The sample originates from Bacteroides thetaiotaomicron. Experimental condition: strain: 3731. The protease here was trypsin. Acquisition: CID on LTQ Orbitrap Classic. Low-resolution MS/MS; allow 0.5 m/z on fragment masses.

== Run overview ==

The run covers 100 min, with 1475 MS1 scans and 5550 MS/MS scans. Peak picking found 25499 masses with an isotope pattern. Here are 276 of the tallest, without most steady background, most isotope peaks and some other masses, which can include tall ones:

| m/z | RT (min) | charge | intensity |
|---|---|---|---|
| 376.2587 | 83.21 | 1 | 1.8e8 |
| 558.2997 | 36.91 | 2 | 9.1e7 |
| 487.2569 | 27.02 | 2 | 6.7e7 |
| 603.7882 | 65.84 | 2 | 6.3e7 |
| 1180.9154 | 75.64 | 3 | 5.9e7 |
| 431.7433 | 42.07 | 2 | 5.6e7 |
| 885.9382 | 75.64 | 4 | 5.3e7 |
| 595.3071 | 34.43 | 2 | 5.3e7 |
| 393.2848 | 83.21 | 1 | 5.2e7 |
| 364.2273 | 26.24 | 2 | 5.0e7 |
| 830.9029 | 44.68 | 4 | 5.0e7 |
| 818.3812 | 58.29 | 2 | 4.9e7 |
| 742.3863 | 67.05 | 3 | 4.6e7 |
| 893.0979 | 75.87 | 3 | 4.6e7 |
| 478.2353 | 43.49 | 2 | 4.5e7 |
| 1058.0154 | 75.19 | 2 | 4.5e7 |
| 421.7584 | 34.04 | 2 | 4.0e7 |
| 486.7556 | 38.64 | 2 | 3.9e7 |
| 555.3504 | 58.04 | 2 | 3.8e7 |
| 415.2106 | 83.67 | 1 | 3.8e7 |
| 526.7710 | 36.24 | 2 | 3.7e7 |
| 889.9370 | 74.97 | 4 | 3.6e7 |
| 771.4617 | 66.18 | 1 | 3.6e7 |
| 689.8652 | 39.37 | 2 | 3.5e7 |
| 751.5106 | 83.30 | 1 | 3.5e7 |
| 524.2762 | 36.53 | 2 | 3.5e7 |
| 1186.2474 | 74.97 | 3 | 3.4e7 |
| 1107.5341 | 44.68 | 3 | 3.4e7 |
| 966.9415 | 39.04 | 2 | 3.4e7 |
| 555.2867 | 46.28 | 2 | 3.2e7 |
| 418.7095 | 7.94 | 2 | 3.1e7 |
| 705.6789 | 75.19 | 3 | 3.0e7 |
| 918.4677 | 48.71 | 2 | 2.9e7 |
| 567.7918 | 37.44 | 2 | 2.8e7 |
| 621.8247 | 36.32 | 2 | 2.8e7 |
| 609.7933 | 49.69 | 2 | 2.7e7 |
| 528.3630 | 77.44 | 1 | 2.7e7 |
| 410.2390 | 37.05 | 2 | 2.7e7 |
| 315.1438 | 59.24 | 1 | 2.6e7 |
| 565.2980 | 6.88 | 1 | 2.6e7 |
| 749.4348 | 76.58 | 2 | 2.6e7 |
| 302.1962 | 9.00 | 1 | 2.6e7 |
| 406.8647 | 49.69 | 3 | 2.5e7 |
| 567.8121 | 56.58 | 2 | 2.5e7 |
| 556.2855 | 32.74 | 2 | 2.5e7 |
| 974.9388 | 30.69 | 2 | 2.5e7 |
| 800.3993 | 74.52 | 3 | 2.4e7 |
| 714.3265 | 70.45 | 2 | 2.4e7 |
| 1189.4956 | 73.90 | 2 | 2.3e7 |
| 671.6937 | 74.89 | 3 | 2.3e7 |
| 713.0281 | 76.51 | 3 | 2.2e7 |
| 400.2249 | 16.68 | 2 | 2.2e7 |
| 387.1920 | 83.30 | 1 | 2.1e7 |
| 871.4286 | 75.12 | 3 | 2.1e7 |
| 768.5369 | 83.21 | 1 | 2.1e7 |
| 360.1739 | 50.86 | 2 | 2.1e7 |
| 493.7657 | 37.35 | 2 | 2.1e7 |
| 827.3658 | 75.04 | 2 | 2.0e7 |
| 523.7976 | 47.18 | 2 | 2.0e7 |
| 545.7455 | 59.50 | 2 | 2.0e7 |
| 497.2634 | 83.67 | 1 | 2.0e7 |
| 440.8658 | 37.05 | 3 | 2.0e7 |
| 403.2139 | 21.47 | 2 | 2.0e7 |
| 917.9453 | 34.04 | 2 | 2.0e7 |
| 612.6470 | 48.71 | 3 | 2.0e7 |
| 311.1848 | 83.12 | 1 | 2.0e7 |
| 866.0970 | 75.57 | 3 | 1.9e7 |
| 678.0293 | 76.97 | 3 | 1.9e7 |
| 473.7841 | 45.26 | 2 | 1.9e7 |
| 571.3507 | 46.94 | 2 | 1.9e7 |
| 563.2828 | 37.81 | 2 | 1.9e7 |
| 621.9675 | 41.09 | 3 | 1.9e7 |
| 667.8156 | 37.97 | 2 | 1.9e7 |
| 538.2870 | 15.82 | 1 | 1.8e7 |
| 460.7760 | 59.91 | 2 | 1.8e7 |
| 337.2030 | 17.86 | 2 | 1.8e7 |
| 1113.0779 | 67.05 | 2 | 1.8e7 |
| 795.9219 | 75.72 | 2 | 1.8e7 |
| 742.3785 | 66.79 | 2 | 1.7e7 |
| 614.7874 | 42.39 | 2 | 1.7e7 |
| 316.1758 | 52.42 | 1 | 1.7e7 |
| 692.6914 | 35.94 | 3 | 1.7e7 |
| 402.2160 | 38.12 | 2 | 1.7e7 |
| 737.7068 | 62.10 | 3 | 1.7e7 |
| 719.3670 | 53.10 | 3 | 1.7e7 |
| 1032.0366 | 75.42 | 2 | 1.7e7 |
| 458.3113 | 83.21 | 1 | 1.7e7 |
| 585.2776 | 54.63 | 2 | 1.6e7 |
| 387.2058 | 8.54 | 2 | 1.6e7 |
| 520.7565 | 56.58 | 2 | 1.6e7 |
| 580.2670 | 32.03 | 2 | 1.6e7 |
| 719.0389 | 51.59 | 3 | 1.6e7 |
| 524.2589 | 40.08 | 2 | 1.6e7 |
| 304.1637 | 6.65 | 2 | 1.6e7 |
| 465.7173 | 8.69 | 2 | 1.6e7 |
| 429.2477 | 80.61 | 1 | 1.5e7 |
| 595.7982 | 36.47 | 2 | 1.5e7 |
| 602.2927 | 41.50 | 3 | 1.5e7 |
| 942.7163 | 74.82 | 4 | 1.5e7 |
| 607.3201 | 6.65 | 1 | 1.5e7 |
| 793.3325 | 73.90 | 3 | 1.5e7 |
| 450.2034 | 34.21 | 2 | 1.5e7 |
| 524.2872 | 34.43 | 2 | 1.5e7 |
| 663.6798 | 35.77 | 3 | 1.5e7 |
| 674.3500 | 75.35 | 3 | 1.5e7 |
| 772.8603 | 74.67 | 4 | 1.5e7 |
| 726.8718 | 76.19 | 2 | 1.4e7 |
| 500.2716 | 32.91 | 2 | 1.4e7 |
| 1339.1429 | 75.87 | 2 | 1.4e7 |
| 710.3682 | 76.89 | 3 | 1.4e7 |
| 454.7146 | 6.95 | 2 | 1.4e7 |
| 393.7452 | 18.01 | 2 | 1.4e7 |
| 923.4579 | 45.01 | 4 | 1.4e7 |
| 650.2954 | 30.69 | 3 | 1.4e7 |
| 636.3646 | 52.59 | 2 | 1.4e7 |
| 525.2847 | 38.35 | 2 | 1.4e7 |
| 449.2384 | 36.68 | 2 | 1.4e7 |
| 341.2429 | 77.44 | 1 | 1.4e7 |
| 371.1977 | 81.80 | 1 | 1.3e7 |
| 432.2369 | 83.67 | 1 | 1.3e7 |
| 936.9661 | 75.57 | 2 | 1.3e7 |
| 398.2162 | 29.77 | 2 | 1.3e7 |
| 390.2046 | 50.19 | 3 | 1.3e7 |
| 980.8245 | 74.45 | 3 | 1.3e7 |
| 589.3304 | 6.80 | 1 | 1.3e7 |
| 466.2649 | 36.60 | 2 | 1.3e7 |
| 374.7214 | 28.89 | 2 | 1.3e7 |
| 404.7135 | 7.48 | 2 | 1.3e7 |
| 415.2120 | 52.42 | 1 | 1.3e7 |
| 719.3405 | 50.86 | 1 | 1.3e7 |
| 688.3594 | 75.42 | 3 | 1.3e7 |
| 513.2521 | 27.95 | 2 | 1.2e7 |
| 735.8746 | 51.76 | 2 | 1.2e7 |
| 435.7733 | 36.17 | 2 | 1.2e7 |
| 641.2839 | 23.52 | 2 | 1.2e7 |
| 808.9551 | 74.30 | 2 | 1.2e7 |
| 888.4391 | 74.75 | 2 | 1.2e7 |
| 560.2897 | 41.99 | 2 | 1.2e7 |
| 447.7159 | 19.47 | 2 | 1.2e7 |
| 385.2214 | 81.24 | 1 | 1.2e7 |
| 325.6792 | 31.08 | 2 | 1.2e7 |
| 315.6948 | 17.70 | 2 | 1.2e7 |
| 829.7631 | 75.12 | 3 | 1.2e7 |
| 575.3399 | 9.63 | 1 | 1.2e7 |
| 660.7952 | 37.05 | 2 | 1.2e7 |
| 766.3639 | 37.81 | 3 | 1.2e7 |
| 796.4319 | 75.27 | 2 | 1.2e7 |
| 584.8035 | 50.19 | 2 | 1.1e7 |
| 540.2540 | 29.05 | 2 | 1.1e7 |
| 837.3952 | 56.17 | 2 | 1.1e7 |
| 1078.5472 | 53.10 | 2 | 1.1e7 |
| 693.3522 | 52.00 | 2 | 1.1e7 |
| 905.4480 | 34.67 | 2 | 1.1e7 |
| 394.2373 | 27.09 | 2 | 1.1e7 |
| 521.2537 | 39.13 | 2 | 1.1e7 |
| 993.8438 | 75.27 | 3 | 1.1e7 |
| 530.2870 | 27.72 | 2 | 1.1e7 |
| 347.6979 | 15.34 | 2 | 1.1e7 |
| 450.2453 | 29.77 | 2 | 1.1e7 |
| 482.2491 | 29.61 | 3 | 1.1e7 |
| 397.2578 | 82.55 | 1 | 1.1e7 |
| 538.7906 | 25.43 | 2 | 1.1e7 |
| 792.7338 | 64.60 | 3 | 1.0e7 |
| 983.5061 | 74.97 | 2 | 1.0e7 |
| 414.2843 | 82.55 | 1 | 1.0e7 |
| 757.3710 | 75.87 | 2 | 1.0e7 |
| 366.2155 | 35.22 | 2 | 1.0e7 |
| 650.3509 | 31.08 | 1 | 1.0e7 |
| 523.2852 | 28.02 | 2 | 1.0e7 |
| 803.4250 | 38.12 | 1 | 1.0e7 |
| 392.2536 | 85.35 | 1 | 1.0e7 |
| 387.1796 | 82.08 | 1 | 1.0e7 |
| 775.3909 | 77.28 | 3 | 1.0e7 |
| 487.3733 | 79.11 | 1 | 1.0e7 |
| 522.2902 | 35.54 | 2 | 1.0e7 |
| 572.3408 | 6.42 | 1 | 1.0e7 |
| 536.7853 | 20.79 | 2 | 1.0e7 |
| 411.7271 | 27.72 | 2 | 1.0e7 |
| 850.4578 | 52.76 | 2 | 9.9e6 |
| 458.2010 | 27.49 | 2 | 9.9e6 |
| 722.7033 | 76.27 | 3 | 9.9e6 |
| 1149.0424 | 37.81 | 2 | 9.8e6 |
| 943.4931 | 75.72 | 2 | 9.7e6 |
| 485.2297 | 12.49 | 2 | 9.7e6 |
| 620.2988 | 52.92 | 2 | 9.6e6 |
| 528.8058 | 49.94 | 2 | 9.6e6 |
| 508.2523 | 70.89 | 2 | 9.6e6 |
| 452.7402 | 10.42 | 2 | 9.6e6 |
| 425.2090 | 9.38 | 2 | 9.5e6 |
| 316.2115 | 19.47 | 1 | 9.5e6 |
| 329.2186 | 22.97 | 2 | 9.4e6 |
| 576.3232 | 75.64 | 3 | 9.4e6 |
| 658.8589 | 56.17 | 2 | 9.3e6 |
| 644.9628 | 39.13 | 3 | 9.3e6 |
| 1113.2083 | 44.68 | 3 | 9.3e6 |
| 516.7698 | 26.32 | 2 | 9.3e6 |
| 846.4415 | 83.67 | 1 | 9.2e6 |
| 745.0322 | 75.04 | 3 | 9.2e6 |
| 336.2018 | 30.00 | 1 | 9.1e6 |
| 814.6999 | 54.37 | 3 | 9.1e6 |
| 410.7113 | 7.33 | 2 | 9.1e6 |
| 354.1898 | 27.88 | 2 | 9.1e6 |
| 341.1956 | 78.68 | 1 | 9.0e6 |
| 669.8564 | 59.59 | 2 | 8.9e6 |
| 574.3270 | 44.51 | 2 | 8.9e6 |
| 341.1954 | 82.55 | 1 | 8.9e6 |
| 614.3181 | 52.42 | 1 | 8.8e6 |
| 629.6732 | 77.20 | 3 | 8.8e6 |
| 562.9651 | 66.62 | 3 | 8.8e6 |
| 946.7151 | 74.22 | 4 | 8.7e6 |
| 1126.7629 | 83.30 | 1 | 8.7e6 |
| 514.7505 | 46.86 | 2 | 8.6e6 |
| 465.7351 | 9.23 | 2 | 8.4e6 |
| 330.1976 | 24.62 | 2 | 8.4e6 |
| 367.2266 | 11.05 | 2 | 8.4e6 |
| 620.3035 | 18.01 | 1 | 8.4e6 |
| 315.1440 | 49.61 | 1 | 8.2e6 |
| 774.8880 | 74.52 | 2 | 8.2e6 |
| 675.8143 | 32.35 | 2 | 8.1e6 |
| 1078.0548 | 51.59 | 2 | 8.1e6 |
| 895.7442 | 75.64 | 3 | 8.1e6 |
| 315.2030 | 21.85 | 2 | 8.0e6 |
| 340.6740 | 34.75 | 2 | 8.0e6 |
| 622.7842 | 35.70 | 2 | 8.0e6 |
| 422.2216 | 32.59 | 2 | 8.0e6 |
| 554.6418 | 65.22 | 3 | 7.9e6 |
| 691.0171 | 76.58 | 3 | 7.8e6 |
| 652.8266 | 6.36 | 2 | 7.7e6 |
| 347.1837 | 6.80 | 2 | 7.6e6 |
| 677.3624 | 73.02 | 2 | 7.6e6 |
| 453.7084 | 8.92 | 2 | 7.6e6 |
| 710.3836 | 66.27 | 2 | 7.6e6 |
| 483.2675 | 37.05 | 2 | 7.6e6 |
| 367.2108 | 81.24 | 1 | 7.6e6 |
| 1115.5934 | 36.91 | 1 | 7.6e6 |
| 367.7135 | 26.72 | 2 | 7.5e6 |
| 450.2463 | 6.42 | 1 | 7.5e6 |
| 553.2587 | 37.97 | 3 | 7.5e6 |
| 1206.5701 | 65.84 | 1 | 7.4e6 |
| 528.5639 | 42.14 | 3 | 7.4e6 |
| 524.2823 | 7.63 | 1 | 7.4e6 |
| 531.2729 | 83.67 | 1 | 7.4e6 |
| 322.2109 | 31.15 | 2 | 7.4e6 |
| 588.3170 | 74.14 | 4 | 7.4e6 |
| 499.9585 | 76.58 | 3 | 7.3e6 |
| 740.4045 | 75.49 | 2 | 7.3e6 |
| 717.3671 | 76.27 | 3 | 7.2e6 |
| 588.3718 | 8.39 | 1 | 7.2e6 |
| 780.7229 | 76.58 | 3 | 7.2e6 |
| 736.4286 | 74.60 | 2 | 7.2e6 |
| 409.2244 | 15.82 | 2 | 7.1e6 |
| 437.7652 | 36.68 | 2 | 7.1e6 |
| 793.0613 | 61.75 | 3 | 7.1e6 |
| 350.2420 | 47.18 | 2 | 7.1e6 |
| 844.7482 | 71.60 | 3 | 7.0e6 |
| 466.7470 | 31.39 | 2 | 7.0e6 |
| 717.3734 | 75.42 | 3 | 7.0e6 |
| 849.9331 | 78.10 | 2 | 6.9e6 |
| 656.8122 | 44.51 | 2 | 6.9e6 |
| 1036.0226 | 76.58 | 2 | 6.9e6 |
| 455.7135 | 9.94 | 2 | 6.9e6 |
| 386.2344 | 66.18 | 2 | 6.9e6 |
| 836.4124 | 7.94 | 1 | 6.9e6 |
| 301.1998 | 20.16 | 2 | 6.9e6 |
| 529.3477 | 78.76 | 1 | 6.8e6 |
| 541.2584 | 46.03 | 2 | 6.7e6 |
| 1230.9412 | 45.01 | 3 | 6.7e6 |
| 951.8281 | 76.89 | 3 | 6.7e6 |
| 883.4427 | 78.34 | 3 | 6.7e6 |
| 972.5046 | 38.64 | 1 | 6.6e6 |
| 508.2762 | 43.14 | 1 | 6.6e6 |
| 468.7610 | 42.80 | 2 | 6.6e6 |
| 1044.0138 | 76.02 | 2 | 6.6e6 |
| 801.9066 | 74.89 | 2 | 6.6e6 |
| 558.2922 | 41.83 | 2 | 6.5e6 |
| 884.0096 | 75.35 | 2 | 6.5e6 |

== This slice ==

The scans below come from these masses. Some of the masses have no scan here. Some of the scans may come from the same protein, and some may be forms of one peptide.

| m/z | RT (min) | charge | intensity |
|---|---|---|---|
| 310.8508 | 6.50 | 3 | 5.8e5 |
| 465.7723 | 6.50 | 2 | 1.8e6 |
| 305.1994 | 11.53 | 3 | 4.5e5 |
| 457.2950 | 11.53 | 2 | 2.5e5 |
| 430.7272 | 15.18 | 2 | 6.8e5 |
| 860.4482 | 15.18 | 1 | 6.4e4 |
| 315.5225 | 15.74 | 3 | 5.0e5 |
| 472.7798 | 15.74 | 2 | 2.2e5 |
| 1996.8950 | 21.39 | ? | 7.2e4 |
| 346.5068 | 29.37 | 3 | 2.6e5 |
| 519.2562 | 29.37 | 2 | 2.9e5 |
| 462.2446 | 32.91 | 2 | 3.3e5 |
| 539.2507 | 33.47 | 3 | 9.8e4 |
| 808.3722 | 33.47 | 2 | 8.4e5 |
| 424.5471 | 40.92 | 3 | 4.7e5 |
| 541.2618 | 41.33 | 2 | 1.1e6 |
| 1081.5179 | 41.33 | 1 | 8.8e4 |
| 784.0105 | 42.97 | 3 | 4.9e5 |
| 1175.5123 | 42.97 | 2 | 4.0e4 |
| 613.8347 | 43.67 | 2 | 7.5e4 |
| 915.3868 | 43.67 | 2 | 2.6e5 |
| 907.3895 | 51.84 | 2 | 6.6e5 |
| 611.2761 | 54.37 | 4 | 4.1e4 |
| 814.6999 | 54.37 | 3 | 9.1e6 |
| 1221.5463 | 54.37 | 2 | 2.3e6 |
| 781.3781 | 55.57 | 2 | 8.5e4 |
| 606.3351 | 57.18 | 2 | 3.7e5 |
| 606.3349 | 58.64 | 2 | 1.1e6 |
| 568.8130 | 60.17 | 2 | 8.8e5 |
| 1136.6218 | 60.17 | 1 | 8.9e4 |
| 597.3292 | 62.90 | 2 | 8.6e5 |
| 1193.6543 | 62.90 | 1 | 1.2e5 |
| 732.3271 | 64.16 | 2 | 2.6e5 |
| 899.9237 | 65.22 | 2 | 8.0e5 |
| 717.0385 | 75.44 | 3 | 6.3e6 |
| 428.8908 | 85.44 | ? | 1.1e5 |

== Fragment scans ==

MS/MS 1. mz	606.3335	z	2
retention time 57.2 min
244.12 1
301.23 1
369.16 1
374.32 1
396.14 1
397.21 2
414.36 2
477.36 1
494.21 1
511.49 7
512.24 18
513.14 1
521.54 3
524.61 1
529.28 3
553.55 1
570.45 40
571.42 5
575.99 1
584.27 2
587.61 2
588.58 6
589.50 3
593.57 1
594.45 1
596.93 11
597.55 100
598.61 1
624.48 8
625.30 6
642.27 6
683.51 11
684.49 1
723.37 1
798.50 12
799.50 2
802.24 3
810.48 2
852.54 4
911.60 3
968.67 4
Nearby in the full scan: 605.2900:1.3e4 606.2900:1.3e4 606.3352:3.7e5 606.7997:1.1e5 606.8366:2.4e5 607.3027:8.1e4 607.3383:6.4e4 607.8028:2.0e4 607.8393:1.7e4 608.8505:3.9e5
Explained peaks:
| m/z | ion |
|---|---|
| 374.32 | y_3 |
| 414.36 | b_4 |
| 512.24 | b_5-17 |
| 513.14 | b_5-17 13C |
| 529.28 | b_5 |
| 570.45 | y_5 |
| 571.42 | y_5 13C |
| 597.55 | p-18^2 |
| 624.48 | b_6-18 |
| 642.27 | b_6 |
| 683.51 | y_6 |
| 684.49 | y_6 13C |
| 798.50 | y_7 |
| 799.50 | y_7 13C |
| 810.48 | a_8 |
| 911.60 | y_8 |
| 968.67 | y_9 |
Interpretation: QN[+0.9840]GLDIPVNLK, probability 98%
Protein: Membrane protein (BatF92_40000, A0A679HTW0)

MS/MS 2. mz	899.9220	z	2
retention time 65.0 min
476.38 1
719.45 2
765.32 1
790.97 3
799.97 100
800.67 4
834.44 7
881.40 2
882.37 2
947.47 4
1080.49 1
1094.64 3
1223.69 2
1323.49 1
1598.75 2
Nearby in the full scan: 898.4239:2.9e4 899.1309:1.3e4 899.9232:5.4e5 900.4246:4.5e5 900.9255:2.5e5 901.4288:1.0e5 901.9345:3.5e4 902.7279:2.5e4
Explained peaks:
| m/z | ion |
|---|---|
| 476.38 | y_4 |
| 719.45 | y_6 |
| 790.97 | y_13-18^2 |
| 799.97 | y_13^2 |
| 1080.49 | b_9 |
| 1094.64 | y_9 |
| 1598.75 | y_13 |
Interpretation: SIPYDEFIDNESLEK, probability 99%
Protein: NADH-quinone oxidoreductase subunit B (nuoB, Q8A0F5)

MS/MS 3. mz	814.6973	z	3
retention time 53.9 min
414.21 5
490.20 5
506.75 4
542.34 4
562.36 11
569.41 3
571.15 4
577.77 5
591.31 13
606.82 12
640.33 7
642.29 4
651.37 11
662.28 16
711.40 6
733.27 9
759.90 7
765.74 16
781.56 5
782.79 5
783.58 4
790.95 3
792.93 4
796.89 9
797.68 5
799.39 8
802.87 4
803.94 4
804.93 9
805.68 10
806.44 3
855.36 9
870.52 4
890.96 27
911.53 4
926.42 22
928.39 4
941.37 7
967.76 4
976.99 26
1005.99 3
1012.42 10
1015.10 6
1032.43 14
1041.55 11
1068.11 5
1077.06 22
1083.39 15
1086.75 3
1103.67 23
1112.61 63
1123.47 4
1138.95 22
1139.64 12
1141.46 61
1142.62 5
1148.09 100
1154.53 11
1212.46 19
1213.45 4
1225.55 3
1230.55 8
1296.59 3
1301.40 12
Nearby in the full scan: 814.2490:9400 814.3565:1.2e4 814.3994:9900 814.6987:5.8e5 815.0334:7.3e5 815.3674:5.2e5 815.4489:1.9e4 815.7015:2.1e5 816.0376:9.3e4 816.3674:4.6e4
Explained peaks:
| m/z | ion |
|---|---|
| 414.21 | b_5 |
| 490.20 | y_5 |
| 591.31 | y_6 |
| 606.82 | b_13^2 |
| 662.28 | y_7 |
| 711.40 | b_8 |
| 733.27 | y_8 |
| 855.36 | b_18^2 |
| 890.96 | b_19^2 |
| 926.42 | b_20^2 |
| 976.99 | b_21^2 |
| 1012.42 | b_11 |
| 1032.43 | b_22-18^2 |
| 1041.55 | b_22^2 |
| 1077.06 | b_23^2 |
| 1103.67 | b_24-18^2 |
| 1112.61 | b_24^2 |
| 1123.47 | b_12-18 |
| 1138.95 | b_25-18^2 |
| 1141.46 | b_12 |
| 1142.62 | b_12 13C |
| 1148.09 | b_25^2 |
| 1212.46 | b_13 |
| 1213.45 | b_13 13C |
| 1230.55 | y_13 |
Interpretation: AAAEAPAEEATEAPAEEAAATEAAAE, probability 90%
Protein: Small ribosomal subunit protein bS16 (rpsP, Q9RQ15)

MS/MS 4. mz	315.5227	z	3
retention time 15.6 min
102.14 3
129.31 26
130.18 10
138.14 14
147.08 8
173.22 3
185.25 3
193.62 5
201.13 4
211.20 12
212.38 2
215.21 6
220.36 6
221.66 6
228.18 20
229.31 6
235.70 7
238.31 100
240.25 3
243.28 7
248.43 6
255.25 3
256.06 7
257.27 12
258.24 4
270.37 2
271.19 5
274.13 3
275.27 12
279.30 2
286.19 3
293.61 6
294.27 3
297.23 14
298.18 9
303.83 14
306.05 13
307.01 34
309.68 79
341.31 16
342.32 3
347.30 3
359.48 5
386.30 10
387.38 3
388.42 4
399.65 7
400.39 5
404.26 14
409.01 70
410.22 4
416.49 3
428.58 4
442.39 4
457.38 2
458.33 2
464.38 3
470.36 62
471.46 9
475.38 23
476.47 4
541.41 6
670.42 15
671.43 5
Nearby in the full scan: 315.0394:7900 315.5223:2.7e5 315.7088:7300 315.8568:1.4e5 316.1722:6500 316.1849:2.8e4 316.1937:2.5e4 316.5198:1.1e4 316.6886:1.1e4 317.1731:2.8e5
Explained peaks:
| m/z | ion |
|---|---|
| 138.14 | y_2^2 |
| 147.08 | y_1 |
| 211.20 | b_2-17 |
| 228.18 | b_2 |
| 235.70 | b_4^2 |
| 238.31 | y_4^2 |
| 257.27 | y_2-18 |
| 271.19 | b_5^2 |
| 275.27 | y_2 |
| 309.68 | p-18^3 |
| 341.31 | b_3 |
| 386.30 | y_3-18 |
| 404.26 | y_3 |
| 470.36 | b_4 |
| 471.46 | b_4 13C |
| 475.38 | y_4 |
| 476.47 | y_4 13C |
| 541.41 | b_5 |
| 670.42 | b_6 |
| 671.43 | b_6 13C |
Interpretation: ARLEAEKK, probability 99%
Protein: Small ribosomal subunit protein bS16 (rpsP, Q9RQ15)

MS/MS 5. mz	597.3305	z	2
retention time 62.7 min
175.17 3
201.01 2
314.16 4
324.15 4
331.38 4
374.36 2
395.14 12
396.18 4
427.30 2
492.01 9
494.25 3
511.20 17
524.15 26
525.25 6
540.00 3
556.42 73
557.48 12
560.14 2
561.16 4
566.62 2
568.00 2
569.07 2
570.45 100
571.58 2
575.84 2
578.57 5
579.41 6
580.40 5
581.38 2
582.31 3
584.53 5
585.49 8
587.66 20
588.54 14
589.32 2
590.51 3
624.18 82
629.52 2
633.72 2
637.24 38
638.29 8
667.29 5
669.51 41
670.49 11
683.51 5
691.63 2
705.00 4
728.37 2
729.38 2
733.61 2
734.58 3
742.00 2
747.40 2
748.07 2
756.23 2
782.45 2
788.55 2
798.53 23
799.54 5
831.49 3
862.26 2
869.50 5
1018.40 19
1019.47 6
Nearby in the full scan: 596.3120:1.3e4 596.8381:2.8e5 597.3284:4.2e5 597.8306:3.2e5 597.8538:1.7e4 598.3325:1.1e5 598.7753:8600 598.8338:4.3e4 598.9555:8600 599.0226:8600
Compared with scan 1, this peptide measures about 18.01 Da lighter. The peaks in common include scan 1's y_3, y_5, y_6 and y_7. Shifted by that mass: scan 1's b_5 to 511.20, b_6 to 624.18.
Explained peaks:
| m/z | ion |
|---|---|
| 374.36 | y_3 |
| 494.25 | b_5-17 |
| 511.20 | b_5 |
| 570.45 | y_5 |
| 571.58 | y_5 13C |
| 624.18 | b_6 |
| 683.51 | y_6 |
| 798.53 | y_7 |
| 799.54 | y_7 13C |
Interpretation: [-17.0265]-QNGLDIPVNLK, probability 85%
Protein: Membrane protein (BatF92_40000, A0A679HTW0)

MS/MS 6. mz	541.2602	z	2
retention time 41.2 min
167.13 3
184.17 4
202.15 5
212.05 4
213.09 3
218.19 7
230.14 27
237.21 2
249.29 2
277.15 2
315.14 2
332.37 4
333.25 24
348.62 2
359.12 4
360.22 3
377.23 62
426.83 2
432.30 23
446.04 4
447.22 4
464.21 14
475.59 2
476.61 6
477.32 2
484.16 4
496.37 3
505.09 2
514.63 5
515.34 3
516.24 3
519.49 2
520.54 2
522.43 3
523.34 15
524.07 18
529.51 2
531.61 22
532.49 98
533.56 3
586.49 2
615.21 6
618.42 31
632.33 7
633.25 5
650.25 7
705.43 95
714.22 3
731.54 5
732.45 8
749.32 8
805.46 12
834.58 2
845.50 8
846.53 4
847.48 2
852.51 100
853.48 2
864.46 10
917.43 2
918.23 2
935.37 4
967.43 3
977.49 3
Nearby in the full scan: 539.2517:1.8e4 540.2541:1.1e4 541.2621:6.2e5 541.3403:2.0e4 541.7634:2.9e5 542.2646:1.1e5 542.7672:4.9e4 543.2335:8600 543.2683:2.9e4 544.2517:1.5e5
Explained peaks:
| m/z | ion |
|---|---|
| 202.15 | a_2 |
| 212.05 | b_2-18 |
| 218.19 | y_2 |
| 230.14 | b_2 |
| 333.25 | y_3 |
| 359.12 | b_3-18 |
| 377.23 | b_3 |
| 426.83 | y_8^2 |
| 432.30 | y_4 |
| 464.21 | b_4 |
| 523.34 | a_5 |
| 532.49 | p-18^2 |
| 618.42 | y_6 |
| 632.33 | b_6-18 |
| 650.25 | b_6 |
| 705.43 | y_7 |
| 732.45 | b_7-17 |
| 749.32 | b_7 |
| 834.58 | y_8-18 |
| 852.51 | y_8 |
| 853.48 | y_8 13C |
| 864.46 | b_8 |
| 917.43 | b_9-18 |
| 935.37 | b_9 |
Interpretation: NDFSSVVDAK, probability 99%
Protein: DUF4738 domain-containing protein (DW780_26625, C6IQ29)

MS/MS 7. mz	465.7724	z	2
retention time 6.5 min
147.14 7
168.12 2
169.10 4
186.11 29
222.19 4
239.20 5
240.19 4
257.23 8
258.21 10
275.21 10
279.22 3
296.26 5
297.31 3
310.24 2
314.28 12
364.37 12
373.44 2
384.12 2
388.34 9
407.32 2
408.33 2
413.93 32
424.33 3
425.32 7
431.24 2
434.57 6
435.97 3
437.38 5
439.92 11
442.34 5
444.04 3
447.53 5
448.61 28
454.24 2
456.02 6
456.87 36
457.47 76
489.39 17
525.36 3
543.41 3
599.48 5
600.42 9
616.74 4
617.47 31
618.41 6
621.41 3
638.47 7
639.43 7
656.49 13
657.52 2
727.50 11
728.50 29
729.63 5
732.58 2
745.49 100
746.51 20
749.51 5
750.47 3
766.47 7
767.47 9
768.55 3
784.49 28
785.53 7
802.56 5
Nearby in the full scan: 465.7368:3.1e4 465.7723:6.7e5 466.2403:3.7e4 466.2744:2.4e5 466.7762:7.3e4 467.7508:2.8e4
Explained peaks:
| m/z | ion |
|---|---|
| 147.14 | y_1 |
| 168.12 | b_2-18 |
| 169.10 | b_2-17 |
| 186.11 | b_2 |
| 257.23 | y_2-18 |
| 258.21 | y_2-17 |
| 275.21 | y_2 |
| 296.26 | b_3-18 |
| 314.28 | b_3 |
| 364.37 | y_6-18^2 |
| 388.34 | y_3 |
| 424.33 | b_4-18 |
| 425.32 | b_4-17 |
| 437.38 | y_7^2 |
| 442.34 | b_4 |
| 456.87 | p-18^2 |
| 489.39 | y_4 |
| 525.36 | b_5-18 |
| 543.41 | b_5 |
| 599.48 | y_5-18 |
| 600.42 | y_5-17 |
| 617.47 | y_5 |
| 618.41 | y_5 13C |
| 638.47 | b_6-18 |
| 656.49 | b_6 |
| 657.52 | b_6 13C |
| 727.50 | y_6-18 |
| 728.50 | y_6-17 |
| 729.63 | y_6-17 13C |
| 745.49 | y_6 |
| 746.51 | y_6 13C |
| 766.47 | b_7-18 |
| 767.47 | b_7-17 |
| 768.55 | b_7-17 13C |
| 784.49 | b_7 |
| 785.53 | b_7 13C |
Interpretation: GKQQTIQK, probability 99%
Protein: Copper homeostasis protein (BatF92_14020, A0A0P0FC11)

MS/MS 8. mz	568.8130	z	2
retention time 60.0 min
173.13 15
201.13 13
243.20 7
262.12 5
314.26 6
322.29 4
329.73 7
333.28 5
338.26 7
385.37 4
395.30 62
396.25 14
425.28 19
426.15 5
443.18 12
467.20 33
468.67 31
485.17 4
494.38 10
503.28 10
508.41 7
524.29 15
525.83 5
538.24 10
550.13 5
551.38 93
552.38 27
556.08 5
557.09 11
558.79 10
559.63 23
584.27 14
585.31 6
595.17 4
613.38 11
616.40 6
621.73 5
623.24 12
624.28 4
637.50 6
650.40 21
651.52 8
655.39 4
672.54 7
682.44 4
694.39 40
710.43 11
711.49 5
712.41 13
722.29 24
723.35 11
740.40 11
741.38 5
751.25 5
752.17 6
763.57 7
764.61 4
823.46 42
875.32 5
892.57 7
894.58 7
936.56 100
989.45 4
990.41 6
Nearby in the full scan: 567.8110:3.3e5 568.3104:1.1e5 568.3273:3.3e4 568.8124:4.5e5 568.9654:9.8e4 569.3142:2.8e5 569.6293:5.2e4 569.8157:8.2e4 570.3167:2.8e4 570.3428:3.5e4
Explained peaks:
| m/z | ion |
|---|---|
| 173.13 | a_2 |
| 201.13 | b_2 |
| 262.12 | y_2 |
| 314.26 | b_3 |
| 425.28 | b_4-18 or y_3 |
| 443.18 | b_4 |
| 468.67 | y_8^2 |
| 524.29 | y_4 |
| 559.63 | p-18^2 |
| 613.38 | b_6 |
| 637.50 | y_5 |
| 694.39 | y_6 |
| 712.41 | b_7 |
| 823.46 | y_7 |
| 936.56 | y_8 |
| 990.41 | b_9 |
Interpretation: SILEGIVYDK, probability 99%
Protein: DUF4738 domain-containing protein (DW780_26625, C6IQ29)

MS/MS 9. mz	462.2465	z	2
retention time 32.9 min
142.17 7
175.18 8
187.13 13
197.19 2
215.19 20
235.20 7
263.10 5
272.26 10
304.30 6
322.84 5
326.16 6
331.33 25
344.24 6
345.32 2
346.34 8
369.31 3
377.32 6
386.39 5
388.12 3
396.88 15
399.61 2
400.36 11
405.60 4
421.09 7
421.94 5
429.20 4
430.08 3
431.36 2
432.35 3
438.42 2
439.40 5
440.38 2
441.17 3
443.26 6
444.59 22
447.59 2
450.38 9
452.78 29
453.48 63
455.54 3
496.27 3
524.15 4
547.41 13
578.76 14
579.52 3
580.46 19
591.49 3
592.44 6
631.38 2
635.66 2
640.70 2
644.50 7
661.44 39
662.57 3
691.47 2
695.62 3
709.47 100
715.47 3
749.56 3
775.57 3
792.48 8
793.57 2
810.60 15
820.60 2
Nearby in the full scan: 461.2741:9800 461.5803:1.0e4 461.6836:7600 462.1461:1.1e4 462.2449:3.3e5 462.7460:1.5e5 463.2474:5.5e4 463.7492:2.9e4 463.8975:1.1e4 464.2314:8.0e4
Explained peaks:
| m/z | ion |
|---|---|
| 175.18 | y_1 |
| 187.13 | a_2 |
| 197.19 | b_2-18 |
| 215.19 | b_2 |
| 304.30 | y_2 |
| 344.24 | b_3 |
| 346.34 | y_5-18^2 |
| 396.88 | y_6-18^2 |
| 439.40 | b_4-18 |
| 450.38 | y_3-17 |
| 453.48 | p-18^2 |
| 580.46 | y_4 |
| 592.44 | a_5 |
| 691.47 | y_5-18 |
| 709.47 | y_5 |
| 749.56 | b_6 |
| 792.48 | y_6-18 |
| 810.60 | y_6 |
Interpretation: ITELYER, probability 75%

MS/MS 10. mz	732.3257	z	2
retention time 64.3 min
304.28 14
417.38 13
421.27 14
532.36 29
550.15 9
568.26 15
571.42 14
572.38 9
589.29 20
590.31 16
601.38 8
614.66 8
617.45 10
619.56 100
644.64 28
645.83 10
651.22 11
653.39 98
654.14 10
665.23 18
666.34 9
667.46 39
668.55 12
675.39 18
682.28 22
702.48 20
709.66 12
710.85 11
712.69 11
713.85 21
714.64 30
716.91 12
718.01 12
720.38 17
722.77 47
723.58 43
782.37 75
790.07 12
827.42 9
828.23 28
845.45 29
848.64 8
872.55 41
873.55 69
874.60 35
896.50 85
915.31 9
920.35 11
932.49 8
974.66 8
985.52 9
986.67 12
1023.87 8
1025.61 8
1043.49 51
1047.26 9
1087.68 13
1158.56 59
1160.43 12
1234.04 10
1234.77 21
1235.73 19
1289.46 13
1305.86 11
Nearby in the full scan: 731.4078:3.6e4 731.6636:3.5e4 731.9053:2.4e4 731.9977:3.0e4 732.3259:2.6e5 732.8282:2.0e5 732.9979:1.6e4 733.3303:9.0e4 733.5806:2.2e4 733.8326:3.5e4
Explained peaks:
| m/z | ion |
|---|---|
| 304.28 | y_2 |
| 417.38 | y_3 |
| 421.27 | b_4 |
| 532.36 | y_4 |
| 568.26 | b_5 |
| 601.38 | y_5-18 |
| 619.56 | y_5 |
| 653.39 | y_10^2 |
| 665.23 | b_6-17 |
| 666.34 | b_6-17 13C |
| 682.28 | b_6 |
| 782.37 | y_6 |
| 827.42 | b_7-18 |
| 845.45 | b_7 |
| 896.50 | y_7 |
| 932.49 | b_8 |
| 1043.49 | y_8 |
| 1158.56 | y_9 |
| 1160.43 | b_10 |
| 1289.46 | b_11 |
Interpretation: SAFDFNYSDIER, probability 99%
Protein: TonB-dependent receptor (K0H07_22370, A0AAW4ZGN3)

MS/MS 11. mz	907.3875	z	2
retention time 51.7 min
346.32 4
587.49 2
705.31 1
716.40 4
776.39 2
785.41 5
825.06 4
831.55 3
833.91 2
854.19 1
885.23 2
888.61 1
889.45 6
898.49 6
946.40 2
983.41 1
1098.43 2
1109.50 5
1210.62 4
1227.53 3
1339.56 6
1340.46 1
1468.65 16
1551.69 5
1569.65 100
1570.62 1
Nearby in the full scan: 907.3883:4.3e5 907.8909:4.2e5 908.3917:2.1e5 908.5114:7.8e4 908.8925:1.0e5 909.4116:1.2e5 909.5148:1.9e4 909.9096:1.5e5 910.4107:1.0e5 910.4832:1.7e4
Explained peaks:
| m/z | ion |
|---|---|
| 346.32 | y_3 |
| 587.49 | b_5 |
| 705.31 | y_6 |
| 716.40 | b_6 |
| 776.39 | b_13-18^2 |
| 785.41 | b_13^2 |
| 831.55 | b_7 |
| 833.91 | b_14^2 |
| 898.49 | p-18^2 |
| 946.40 | b_8 |
| 983.41 | y_8 |
| 1098.43 | y_9 |
| 1109.50 | b_9 |
| 1210.62 | b_10 |
| 1227.53 | y_10 |
| 1339.56 | b_11 |
| 1468.65 | b_12 |
| 1551.69 | b_13-18 |
| 1569.65 | b_13 |
| 1570.62 | b_13 13C |
Interpretation: KVDMLEDDYTEETPE, probability 99%
Protein: DUF4738 domain-containing protein (DW780_26625, C6IQ29)

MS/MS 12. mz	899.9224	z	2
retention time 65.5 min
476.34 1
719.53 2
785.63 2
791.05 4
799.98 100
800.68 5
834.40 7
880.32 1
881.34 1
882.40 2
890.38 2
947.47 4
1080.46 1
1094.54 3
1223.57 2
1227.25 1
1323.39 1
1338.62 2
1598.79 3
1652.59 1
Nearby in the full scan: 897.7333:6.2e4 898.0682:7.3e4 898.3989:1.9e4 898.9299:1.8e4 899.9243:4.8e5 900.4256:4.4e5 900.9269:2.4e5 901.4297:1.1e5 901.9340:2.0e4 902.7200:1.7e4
Same precursor as scan 2. Shared peaks include scan 2's b_9, y_4, y_6, y_9, y_13 and y_13^2.
Explained peaks:
| m/z | ion |
|---|---|
| 476.34 | y_4 |
| 719.53 | y_6 |
| 791.05 | y_13-18^2 |
| 799.98 | y_13^2 |
| 1080.46 | b_9 |
| 1094.54 | y_9 |
| 1223.57 | y_10 |
| 1338.62 | y_11 |
| 1598.79 | y_13 |
Interpretation: SIPYDEFIDNESLEK, probability 99%
Protein: NADH-quinone oxidoreductase subunit B (nuoB, Q8A0F5)

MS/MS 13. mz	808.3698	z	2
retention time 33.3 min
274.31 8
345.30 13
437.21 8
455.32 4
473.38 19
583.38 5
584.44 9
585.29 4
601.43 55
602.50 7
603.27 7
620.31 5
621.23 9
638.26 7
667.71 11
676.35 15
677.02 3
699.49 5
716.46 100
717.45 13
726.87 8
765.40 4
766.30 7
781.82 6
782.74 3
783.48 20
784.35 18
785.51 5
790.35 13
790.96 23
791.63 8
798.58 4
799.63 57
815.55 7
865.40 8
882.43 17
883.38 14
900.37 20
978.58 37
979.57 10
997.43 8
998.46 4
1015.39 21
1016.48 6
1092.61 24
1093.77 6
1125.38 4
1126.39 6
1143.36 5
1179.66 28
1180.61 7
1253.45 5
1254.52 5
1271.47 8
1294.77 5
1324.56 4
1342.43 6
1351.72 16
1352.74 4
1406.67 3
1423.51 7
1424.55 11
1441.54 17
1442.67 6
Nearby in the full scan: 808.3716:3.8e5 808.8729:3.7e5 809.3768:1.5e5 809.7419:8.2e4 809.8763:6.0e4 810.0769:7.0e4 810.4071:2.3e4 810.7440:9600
Explained peaks:
| m/z | ion |
|---|---|
| 274.31 | y_2 |
| 345.30 | y_3 |
| 437.21 | b_4 |
| 455.32 | y_4-18 |
| 473.38 | y_4 |
| 583.38 | y_5-18 |
| 584.44 | y_5-17 |
| 585.29 | y_5-17 13C |
| 601.43 | y_5 |
| 602.50 | y_5 13C |
| 620.31 | b_6-18 |
| 621.23 | b_6-17 |
| 638.26 | b_6 |
| 676.35 | y_12^2 |
| 699.49 | y_6-17 |
| 716.46 | y_6 |
| 717.45 | y_6 13C |
| 726.87 | y_13^2 |
| 783.48 | b_7-18 |
| 798.58 | y_7-17 |
| 799.63 | p-18^2 |
| 815.55 | y_7 |
| 882.43 | b_8-18 |
| 900.37 | b_8 |
| 978.58 | y_8 |
| 979.57 | y_8 13C |
| 997.43 | b_9-18 |
| 1015.39 | b_9 |
| 1016.48 | b_9 13C |
| 1092.61 | y_9 |
| 1093.77 | y_9 13C |
| 1179.66 | y_10 |
| 1180.61 | y_10 13C |
| 1254.52 | b_11-17 |
| 1271.47 | b_11 |
| 1294.77 | y_11 |
| 1324.56 | b_12-18 |
| 1351.72 | y_12 |
| 1352.74 | y_12 13C |
Interpretation: YTGDSNYVDQQAVR, probability 99%
Protein: Glutamine amidotransferase (KQP59_07955, A0AA46Z2Z6)

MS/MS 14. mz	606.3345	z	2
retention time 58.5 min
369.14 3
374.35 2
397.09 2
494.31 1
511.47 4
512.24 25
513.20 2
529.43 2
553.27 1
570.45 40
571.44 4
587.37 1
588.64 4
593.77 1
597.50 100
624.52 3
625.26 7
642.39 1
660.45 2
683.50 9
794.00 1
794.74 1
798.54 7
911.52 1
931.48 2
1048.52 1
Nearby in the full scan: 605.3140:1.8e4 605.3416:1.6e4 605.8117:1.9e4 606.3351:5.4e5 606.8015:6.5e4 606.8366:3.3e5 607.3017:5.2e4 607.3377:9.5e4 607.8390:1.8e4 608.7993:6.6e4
Same precursor as scan 1. Shared peaks include that scan's b_5, b_6, y_3, y_5, y_6 and y_7.
Explained peaks:
| m/z | ion |
|---|---|
| 374.35 | y_3 |
| 397.09 | b_4-17 |
| 511.47 | b_5-18 |
| 512.24 | b_5-17 |
| 513.20 | b_5-17 13C |
| 529.43 | b_5 |
| 570.45 | y_5 |
| 571.44 | y_5 13C |
| 597.50 | p-18^2 |
| 624.52 | b_6-18 |
| 625.26 | b_6-17 |
| 642.39 | b_6 |
| 683.50 | y_6 |
| 798.54 | y_7 |
Interpretation: QN[+0.9840]GLDIPVNLK, probability 95%
Protein: Membrane protein (BatF92_40000, A0A679HTW0)

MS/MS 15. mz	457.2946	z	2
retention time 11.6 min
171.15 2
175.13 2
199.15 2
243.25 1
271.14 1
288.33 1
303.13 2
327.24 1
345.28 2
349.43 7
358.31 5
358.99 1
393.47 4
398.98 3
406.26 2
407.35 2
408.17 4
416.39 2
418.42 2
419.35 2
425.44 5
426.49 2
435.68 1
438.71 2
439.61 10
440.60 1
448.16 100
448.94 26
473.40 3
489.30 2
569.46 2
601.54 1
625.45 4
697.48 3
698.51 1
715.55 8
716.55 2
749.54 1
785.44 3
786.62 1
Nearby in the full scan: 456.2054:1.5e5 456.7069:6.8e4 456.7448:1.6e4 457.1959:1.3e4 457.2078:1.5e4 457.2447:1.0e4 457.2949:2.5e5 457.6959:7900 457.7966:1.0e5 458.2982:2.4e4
Explained peaks:
| m/z | ion |
|---|---|
| 199.15 | b_2 |
| 345.28 | y_3 |
| 349.43 | y_6-18^2 |
| 358.31 | y_6^2 |
| 398.98 | y_7-18^2 |
| 448.16 | p-18^2 |
| 473.40 | y_4 |
| 697.48 | y_6-18 |
| 715.55 | y_6 |
| 716.55 | y_6 13C |
Interpretation: VVNKKPTK, probability 99%
Protein: Copper homeostasis protein (BatF92_14020, A0A0P0FC11)

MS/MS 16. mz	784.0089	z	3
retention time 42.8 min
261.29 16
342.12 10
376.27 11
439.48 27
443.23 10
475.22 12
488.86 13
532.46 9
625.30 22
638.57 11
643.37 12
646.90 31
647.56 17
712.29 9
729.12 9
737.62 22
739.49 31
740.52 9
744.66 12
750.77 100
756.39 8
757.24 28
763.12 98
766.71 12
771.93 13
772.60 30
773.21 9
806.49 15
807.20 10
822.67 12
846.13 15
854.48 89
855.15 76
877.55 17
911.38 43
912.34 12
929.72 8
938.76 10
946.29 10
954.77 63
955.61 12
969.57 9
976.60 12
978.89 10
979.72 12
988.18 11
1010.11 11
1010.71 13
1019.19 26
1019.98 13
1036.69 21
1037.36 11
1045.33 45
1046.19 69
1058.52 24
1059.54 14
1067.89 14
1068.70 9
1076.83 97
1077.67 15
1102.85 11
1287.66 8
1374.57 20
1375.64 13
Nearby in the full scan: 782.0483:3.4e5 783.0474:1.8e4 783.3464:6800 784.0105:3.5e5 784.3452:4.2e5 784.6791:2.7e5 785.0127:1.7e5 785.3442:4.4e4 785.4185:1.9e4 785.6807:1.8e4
Explained peaks:
| m/z | ion |
|---|---|
| 261.29 | y_2 |
| 376.27 | y_3 |
| 439.48 | b_8^2 |
| 443.23 | b_4 |
| 475.22 | y_4 |
| 488.86 | b_9^2 |
| 532.46 | b_10^2 |
| 625.30 | b_6-18 |
| 638.57 | y_5 or b_12-17^2 |
| 643.37 | b_6 |
| 646.90 | b_12^2 |
| 737.62 | y_13^2 |
| 739.49 | y_6 |
| 750.77 | y_20^3 |
| 854.48 | y_7 |
| 877.55 | b_8 |
| 911.38 | y_8 or y_16^2 |
| 938.76 | b_17^2 |
| 954.77 | y_17^2 |
| 976.60 | b_9 |
| 988.18 | b_18^2 |
| 1019.19 | y_18^2 |
| 1036.69 | b_19-18^2 |
| 1045.33 | b_19^2 |
| 1058.52 | y_9 |
| 1059.54 | y_9 13C |
| 1076.83 | y_19^2 |
| 1102.85 | b_20^2 |
| 1287.66 | y_11 |
| 1374.57 | y_12 |
| 1375.64 | y_12 13C |
Interpretation: TPDESLPHVSNDM[+15.9949]GDTYVDNK, probability 99%
Protein: DUF4738 domain-containing protein (DW780_26625, C6IQ29)

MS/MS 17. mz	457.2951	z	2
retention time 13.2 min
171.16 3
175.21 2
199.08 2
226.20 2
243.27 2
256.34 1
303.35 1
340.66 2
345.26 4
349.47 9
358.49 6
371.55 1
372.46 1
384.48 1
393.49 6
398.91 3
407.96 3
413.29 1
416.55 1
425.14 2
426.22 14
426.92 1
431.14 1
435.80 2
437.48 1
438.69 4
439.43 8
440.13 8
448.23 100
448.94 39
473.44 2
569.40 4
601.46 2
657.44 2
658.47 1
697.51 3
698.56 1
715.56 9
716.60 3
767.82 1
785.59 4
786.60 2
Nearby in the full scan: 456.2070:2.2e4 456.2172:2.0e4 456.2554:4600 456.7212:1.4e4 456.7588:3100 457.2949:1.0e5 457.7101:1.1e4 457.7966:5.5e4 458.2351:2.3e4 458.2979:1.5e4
Same precursor as scan 15, but 2 min later. The peaks in common include scan 15's b_2, y_3, y_4, y_6 and y_6^2.
Explained peaks:
| m/z | ion |
|---|---|
| 171.16 | a_2 |
| 199.08 | b_2 |
| 345.26 | y_3 |
| 349.47 | y_6-18^2 |
| 358.49 | y_6^2 |
| 407.96 | y_7^2 |
| 448.23 | p-18^2 |
| 473.44 | y_4 |
| 569.40 | b_5 |
| 697.51 | y_6-18 |
| 715.56 | y_6 |
| 716.60 | y_6 13C |
Interpretation: VVNKKPTK, probability 99%
Protein: Copper homeostasis protein (BatF92_14020, A0A0P0FC11)

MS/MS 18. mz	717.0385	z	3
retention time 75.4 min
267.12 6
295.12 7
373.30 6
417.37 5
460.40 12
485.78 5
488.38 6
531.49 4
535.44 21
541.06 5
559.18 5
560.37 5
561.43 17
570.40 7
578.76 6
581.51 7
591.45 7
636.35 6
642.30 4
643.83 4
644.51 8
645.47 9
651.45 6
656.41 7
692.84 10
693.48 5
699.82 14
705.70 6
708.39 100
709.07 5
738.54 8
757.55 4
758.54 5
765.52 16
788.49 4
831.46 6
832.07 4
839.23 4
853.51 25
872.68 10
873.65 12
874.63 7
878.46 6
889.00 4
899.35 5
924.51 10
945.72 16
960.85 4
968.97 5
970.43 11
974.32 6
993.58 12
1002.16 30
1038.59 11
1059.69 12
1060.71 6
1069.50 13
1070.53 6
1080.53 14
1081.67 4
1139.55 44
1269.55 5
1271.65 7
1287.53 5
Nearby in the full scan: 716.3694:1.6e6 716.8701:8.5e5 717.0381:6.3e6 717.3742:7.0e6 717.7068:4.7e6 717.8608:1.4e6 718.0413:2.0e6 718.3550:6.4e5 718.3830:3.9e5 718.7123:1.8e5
Explained peaks:
| m/z | ion |
|---|---|
| 373.30 | y_3 |
| 485.78 | b_9^2 |
| 488.38 | y_4 |
| 535.44 | b_10^2 |
| 541.06 | y_9^2 |
| 578.76 | b_11^2 |
| 636.35 | b_12^2 |
| 642.30 | b_6 |
| 651.45 | y_5 |
| 692.84 | b_13^2 |
| 765.52 | y_6 |
| 831.46 | b_15^2 |
| 878.46 | y_7 |
| 889.00 | b_16^2 |
| 899.35 | b_8 |
| 945.72 | b_17^2 |
| 968.97 | y_17^2 |
| 970.43 | b_9 |
| 993.58 | y_8 |
| 1002.16 | b_18^2 |
| 1069.50 | b_10 |
| 1070.53 | b_10 13C |
| 1080.53 | y_9 |
| 1081.67 | y_9 13C |
| 1271.65 | b_12 |
Interpretation: LVNDSLQEAVSDLNYDIIK, probability 99%
Protein: Copper homeostasis protein (BatF92_14020, A0A0P0FC11)

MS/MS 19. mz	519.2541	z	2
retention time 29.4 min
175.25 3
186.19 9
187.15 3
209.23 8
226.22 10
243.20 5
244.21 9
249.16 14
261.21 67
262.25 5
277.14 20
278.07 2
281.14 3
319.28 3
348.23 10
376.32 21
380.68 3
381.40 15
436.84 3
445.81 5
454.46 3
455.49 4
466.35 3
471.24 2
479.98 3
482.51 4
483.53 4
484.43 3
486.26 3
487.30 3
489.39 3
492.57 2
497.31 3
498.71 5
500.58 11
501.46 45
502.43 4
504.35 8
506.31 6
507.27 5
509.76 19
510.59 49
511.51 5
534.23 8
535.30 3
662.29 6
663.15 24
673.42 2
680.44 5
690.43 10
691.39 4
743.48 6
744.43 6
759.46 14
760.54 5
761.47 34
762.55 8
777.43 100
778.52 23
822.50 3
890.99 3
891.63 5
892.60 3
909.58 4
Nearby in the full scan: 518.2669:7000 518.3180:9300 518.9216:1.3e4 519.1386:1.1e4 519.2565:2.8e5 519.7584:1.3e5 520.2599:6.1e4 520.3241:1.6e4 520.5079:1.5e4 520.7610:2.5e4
Explained peaks:
| m/z | ion |
|---|---|
| 243.20 | y_2-18 |
| 244.21 | y_2-17 |
| 249.16 | a_2 |
| 261.21 | y_2 |
| 277.14 | b_2 |
| 348.23 | b_3 |
| 376.32 | y_3 |
| 381.40 | y_6^2 |
| 445.81 | y_7^2 |
| 504.35 | y_4 |
| 506.31 | a_4 |
| 510.59 | p-18^2 |
| 534.23 | b_4 |
| 535.30 | b_4 13C |
| 673.42 | y_5-17 |
| 690.43 | y_5 |
| 691.39 | y_5 13C |
| 743.48 | y_6-18 |
| 744.43 | y_6-17 |
| 759.46 | b_6-18 |
| 761.47 | y_6 |
| 762.55 | y_6 13C |
| 777.43 | b_6 |
| 778.52 | b_6 13C |
Interpretation: FEAWKN[+0.9840]NK, probability 98%
Protein: Small ribosomal subunit protein bS16 (rpsP, Q9RQ15)

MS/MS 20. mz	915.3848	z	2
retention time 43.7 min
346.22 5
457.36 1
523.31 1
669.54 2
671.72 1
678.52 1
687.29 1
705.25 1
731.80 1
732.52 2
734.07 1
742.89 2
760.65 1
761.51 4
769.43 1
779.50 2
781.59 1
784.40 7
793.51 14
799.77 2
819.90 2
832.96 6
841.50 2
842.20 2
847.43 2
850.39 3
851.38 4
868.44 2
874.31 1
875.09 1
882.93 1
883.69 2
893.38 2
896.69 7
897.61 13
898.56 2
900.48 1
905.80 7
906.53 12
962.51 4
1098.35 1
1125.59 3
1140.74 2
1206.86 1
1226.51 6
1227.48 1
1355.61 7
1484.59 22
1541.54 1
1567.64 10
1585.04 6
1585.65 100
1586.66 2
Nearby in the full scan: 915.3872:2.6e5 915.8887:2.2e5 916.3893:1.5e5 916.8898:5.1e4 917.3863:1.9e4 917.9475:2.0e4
Against scan 11, this peptide measures about 15.99 Da heavier. The peaks in common include that scan's y_3. Moved by the same mass: scan 11's b_6 to 732.52, b_7 to 847.43, b_8 to 962.51, b_9 to 1125.59, b_10 to 1226.51.
Explained peaks:
| m/z | ion |
|---|---|
| 346.22 | y_3 |
| 732.52 | b_6 |
| 793.51 | b_13^2 |
| 847.43 | b_7 |
| 850.39 | y_7-18 |
| 906.53 | p-18^2 |
| 962.51 | b_8 |
| 1125.59 | b_9 |
| 1226.51 | b_10 |
| 1355.61 | b_11 |
| 1484.59 | b_12 |
| 1567.64 | b_13-18 |
| 1585.65 | b_13 |
| 1586.66 | b_13 13C |
Interpretation: KVDM[+15.9949]LEDDYTEETPE, probability 99%
Protein: DUF4738 domain-containing protein (DW780_26625, C6IQ29)

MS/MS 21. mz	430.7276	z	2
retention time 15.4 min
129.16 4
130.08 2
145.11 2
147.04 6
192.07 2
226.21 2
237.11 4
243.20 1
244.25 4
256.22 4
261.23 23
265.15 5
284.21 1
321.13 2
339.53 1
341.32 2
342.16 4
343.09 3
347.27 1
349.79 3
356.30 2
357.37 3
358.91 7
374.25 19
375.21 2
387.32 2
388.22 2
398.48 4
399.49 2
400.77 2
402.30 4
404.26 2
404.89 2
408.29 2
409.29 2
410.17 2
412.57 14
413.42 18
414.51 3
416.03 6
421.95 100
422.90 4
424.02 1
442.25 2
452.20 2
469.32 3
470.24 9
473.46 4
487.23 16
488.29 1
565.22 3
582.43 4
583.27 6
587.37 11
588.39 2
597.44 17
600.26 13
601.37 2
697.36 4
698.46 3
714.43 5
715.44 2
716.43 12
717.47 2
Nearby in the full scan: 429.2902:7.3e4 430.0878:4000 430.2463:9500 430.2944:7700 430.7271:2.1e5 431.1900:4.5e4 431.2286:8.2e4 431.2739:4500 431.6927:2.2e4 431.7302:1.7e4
Explained peaks:
| m/z | ion |
|---|---|
| 129.16 | y_1-18 |
| 145.11 | b_2 |
| 147.04 | y_1 |
| 261.23 | y_2 |
| 356.30 | y_3-18 |
| 374.25 | y_3 |
| 375.21 | y_3 13C |
| 388.22 | b_4 |
| 421.95 | p-18^2 |
| 470.24 | b_5-17 |
| 487.23 | b_5 |
| 488.29 | b_5 13C |
| 583.27 | b_6-17 |
| 587.37 | y_5 |
| 588.39 | y_5 13C |
| 600.26 | b_6 |
| 601.37 | b_6 13C |
| 697.36 | b_7-17 |
| 714.43 | b_7 |
| 715.44 | b_7 13C |
| 716.43 | y_6 |
| 717.47 | y_6 13C |
Interpretation: GSENVLNK, probability 99%
Protein: DUF4738 domain-containing protein (DW780_26625, C6IQ29)

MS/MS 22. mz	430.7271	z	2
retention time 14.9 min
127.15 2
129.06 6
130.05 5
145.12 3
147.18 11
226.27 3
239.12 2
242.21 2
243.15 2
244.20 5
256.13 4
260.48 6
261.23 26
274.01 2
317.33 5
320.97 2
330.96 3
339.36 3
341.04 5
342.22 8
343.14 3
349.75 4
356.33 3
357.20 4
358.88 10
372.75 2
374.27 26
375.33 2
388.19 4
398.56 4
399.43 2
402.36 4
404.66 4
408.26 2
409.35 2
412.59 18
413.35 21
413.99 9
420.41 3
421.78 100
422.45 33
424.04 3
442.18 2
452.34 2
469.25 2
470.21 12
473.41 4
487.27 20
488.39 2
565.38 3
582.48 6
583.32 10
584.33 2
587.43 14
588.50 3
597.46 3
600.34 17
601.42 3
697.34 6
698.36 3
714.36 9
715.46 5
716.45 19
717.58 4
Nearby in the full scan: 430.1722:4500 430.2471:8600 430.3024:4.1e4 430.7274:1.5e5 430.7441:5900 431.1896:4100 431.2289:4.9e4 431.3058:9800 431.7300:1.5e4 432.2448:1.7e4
The same precursor as scan 21. Recurring here: that scan's b_5, b_6, b_7, y_1, y_2, y_3, y_5 and y_6.
Explained peaks:
| m/z | ion |
|---|---|
| 145.12 | b_2 |
| 147.18 | y_1 |
| 243.15 | y_2-18 |
| 244.20 | y_2-17 |
| 256.13 | b_3-18 |
| 261.23 | y_2 |
| 356.33 | y_3-18 |
| 358.88 | y_6^2 |
| 374.27 | y_3 |
| 375.33 | y_3 13C |
| 388.19 | b_4 |
| 421.78 | p-18^2 |
| 469.25 | b_5-18 |
| 470.21 | b_5-17 |
| 473.41 | y_4 |
| 487.27 | b_5 |
| 488.39 | b_5 13C |
| 583.32 | b_6-17 |
| 584.33 | b_6-17 13C |
| 587.43 | y_5 |
| 588.50 | y_5 13C |
| 600.34 | b_6 |
| 601.42 | b_6 13C |
| 697.34 | b_7-17 |
| 714.36 | b_7 |
| 715.46 | b_7 13C |
| 716.45 | y_6 |
| 717.58 | y_6 13C |
Interpretation: GSENVLNK, probability 99%
Protein: DUF4738 domain-containing protein (DW780_26625, C6IQ29)

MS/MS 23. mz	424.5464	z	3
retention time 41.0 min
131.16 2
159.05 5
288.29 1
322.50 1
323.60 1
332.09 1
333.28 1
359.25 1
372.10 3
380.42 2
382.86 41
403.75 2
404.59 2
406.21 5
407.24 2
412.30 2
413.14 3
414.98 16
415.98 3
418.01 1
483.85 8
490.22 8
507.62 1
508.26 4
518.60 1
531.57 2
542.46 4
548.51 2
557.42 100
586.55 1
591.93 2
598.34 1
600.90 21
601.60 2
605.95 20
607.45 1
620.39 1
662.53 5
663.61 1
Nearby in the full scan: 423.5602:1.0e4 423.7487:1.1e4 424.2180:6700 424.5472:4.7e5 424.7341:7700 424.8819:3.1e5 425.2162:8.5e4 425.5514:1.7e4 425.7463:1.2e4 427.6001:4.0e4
Explained peaks:
| m/z | ion |
|---|---|
| 131.16 | a_2 |
| 159.05 | b_2 |
| 372.10 | y_9^3 |
| 382.86 | y_6^2 |
| 483.85 | y_8^2 |
| 490.22 | b_9^2 or b_5-18 |
| 508.26 | b_5 |
| 557.42 | y_9^2 |
| 591.93 | y_10-18^2 |
| 600.90 | y_10^2 |
Interpretation: ASFSDVKENFK, probability 99%
Protein: Membrane protein (BatF92_40000, A0A679HTW0)

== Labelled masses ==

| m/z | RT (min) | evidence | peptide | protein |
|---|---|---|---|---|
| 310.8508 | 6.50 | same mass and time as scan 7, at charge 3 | GKQQTIQK | Copper homeostasis protein (A0A0P0FC11) |
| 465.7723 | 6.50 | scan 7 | GKQQTIQK | Copper homeostasis protein (A0A0P0FC11) |
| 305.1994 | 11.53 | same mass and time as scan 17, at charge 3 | VVNKKPTK | Copper homeostasis protein (A0A0P0FC11) |
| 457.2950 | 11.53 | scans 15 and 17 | VVNKKPTK | Copper homeostasis protein (A0A0P0FC11) |
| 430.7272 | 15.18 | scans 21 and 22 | GSENVLNK | DUF4738 domain-containing protein (C6IQ29) |
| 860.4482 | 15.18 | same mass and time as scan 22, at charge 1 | GSENVLNK | DUF4738 domain-containing protein (C6IQ29) |
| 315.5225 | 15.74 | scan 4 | ARLEAEKK | rpsP |
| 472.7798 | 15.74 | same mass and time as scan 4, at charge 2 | ARLEAEKK | rpsP |
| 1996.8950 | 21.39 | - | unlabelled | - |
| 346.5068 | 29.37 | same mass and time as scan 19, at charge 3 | FEAWKN[+0.9840]NK | rpsP |
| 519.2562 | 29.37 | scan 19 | FEAWKN[+0.9840]NK | rpsP |
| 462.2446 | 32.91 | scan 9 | ITELYER (uncertain) | - |
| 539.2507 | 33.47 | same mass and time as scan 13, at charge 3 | YTGDSNYVDQQAVR | Glutamine amidotransferase (A0AA46Z2Z6) |
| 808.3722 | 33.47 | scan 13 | YTGDSNYVDQQAVR | Glutamine amidotransferase (A0AA46Z2Z6) |
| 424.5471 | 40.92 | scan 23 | ASFSDVKENFK | Membrane protein (A0A679HTW0) |
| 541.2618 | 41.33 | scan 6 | NDFSSVVDAK | DUF4738 domain-containing protein (C6IQ29) |
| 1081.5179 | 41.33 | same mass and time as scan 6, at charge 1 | NDFSSVVDAK | DUF4738 domain-containing protein (C6IQ29) |
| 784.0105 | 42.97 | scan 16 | TPDESLPHVSNDM[+15.9949]GDTYVDNK | DUF4738 domain-containing protein (C6IQ29) |
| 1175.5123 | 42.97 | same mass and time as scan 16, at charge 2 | TPDESLPHVSNDM[+15.9949]GDTYVDNK | DUF4738 domain-containing protein (C6IQ29) |
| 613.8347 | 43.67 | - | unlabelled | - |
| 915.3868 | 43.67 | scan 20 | KVDM[+15.9949]LEDDYTEETPE | DUF4738 domain-containing protein (C6IQ29) |
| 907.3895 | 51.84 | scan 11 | KVDMLEDDYTEETPE | DUF4738 domain-containing protein (C6IQ29) |
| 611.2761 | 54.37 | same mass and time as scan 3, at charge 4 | AAAEAPAEEATEAPAEEAAATEAAAE | rpsP |
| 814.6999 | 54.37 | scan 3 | AAAEAPAEEATEAPAEEAAATEAAAE | rpsP |
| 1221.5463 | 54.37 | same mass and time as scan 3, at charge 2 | AAAEAPAEEATEAPAEEAAATEAAAE | rpsP |
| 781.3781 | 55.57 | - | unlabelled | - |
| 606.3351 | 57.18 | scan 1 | QN[+0.9840]GLDIPVNLK | Membrane protein (A0A679HTW0) |
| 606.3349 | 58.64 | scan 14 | QN[+0.9840]GLDIPVNLK | Membrane protein (A0A679HTW0) |
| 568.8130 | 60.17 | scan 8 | SILEGIVYDK | DUF4738 domain-containing protein (C6IQ29) |
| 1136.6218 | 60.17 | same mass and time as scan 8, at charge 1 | SILEGIVYDK | DUF4738 domain-containing protein (C6IQ29) |
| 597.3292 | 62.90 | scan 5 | [-17.0265]-QNGLDIPVNLK | Membrane protein (A0A679HTW0) |
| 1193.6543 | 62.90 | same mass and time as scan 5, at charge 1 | [-17.0265]-QNGLDIPVNLK | Membrane protein (A0A679HTW0) |
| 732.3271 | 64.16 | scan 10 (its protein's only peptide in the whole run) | SAFDFNYSDIER | TonB-dependent receptor (A0AAW4ZGN3) (rests on one peptide) |
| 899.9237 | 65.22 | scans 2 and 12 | SIPYDEFIDNESLEK | nuoB |
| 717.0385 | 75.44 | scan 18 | LVNDSLQEAVSDLNYDIIK | Copper homeostasis protein (A0A0P0FC11) |
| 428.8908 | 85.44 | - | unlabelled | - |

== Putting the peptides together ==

- Scans 1, 5, 14 and 23: 2 peptides of Membrane protein (BatF92_40000, A0A679HTW0). These scans cover residues 37-47 and 95-105 of its 196 residues.
- Scans 3, 4 and 19: 3 peptides of Small ribosomal subunit protein bS16 (rpsP, Q9RQ15). These scans cover residues 103-110, 131-138 and 159-184 of its 184 residues.
- Scans 6, 8, 11, 16, 20, 21 and 22: 5 peptides of DUF4738 domain-containing protein (DW780_26625, C6IQ29). These scans cover residues 69-89, 97-104, 109-118, 123-132 and 169-183 of its 183 residues.
- Scans 7, 15, 17 and 18: 3 peptides of Copper homeostasis protein (BatF92_14020, A0A0P0FC11). These scans cover residues 97-112 and 137-155 of its 158 residues.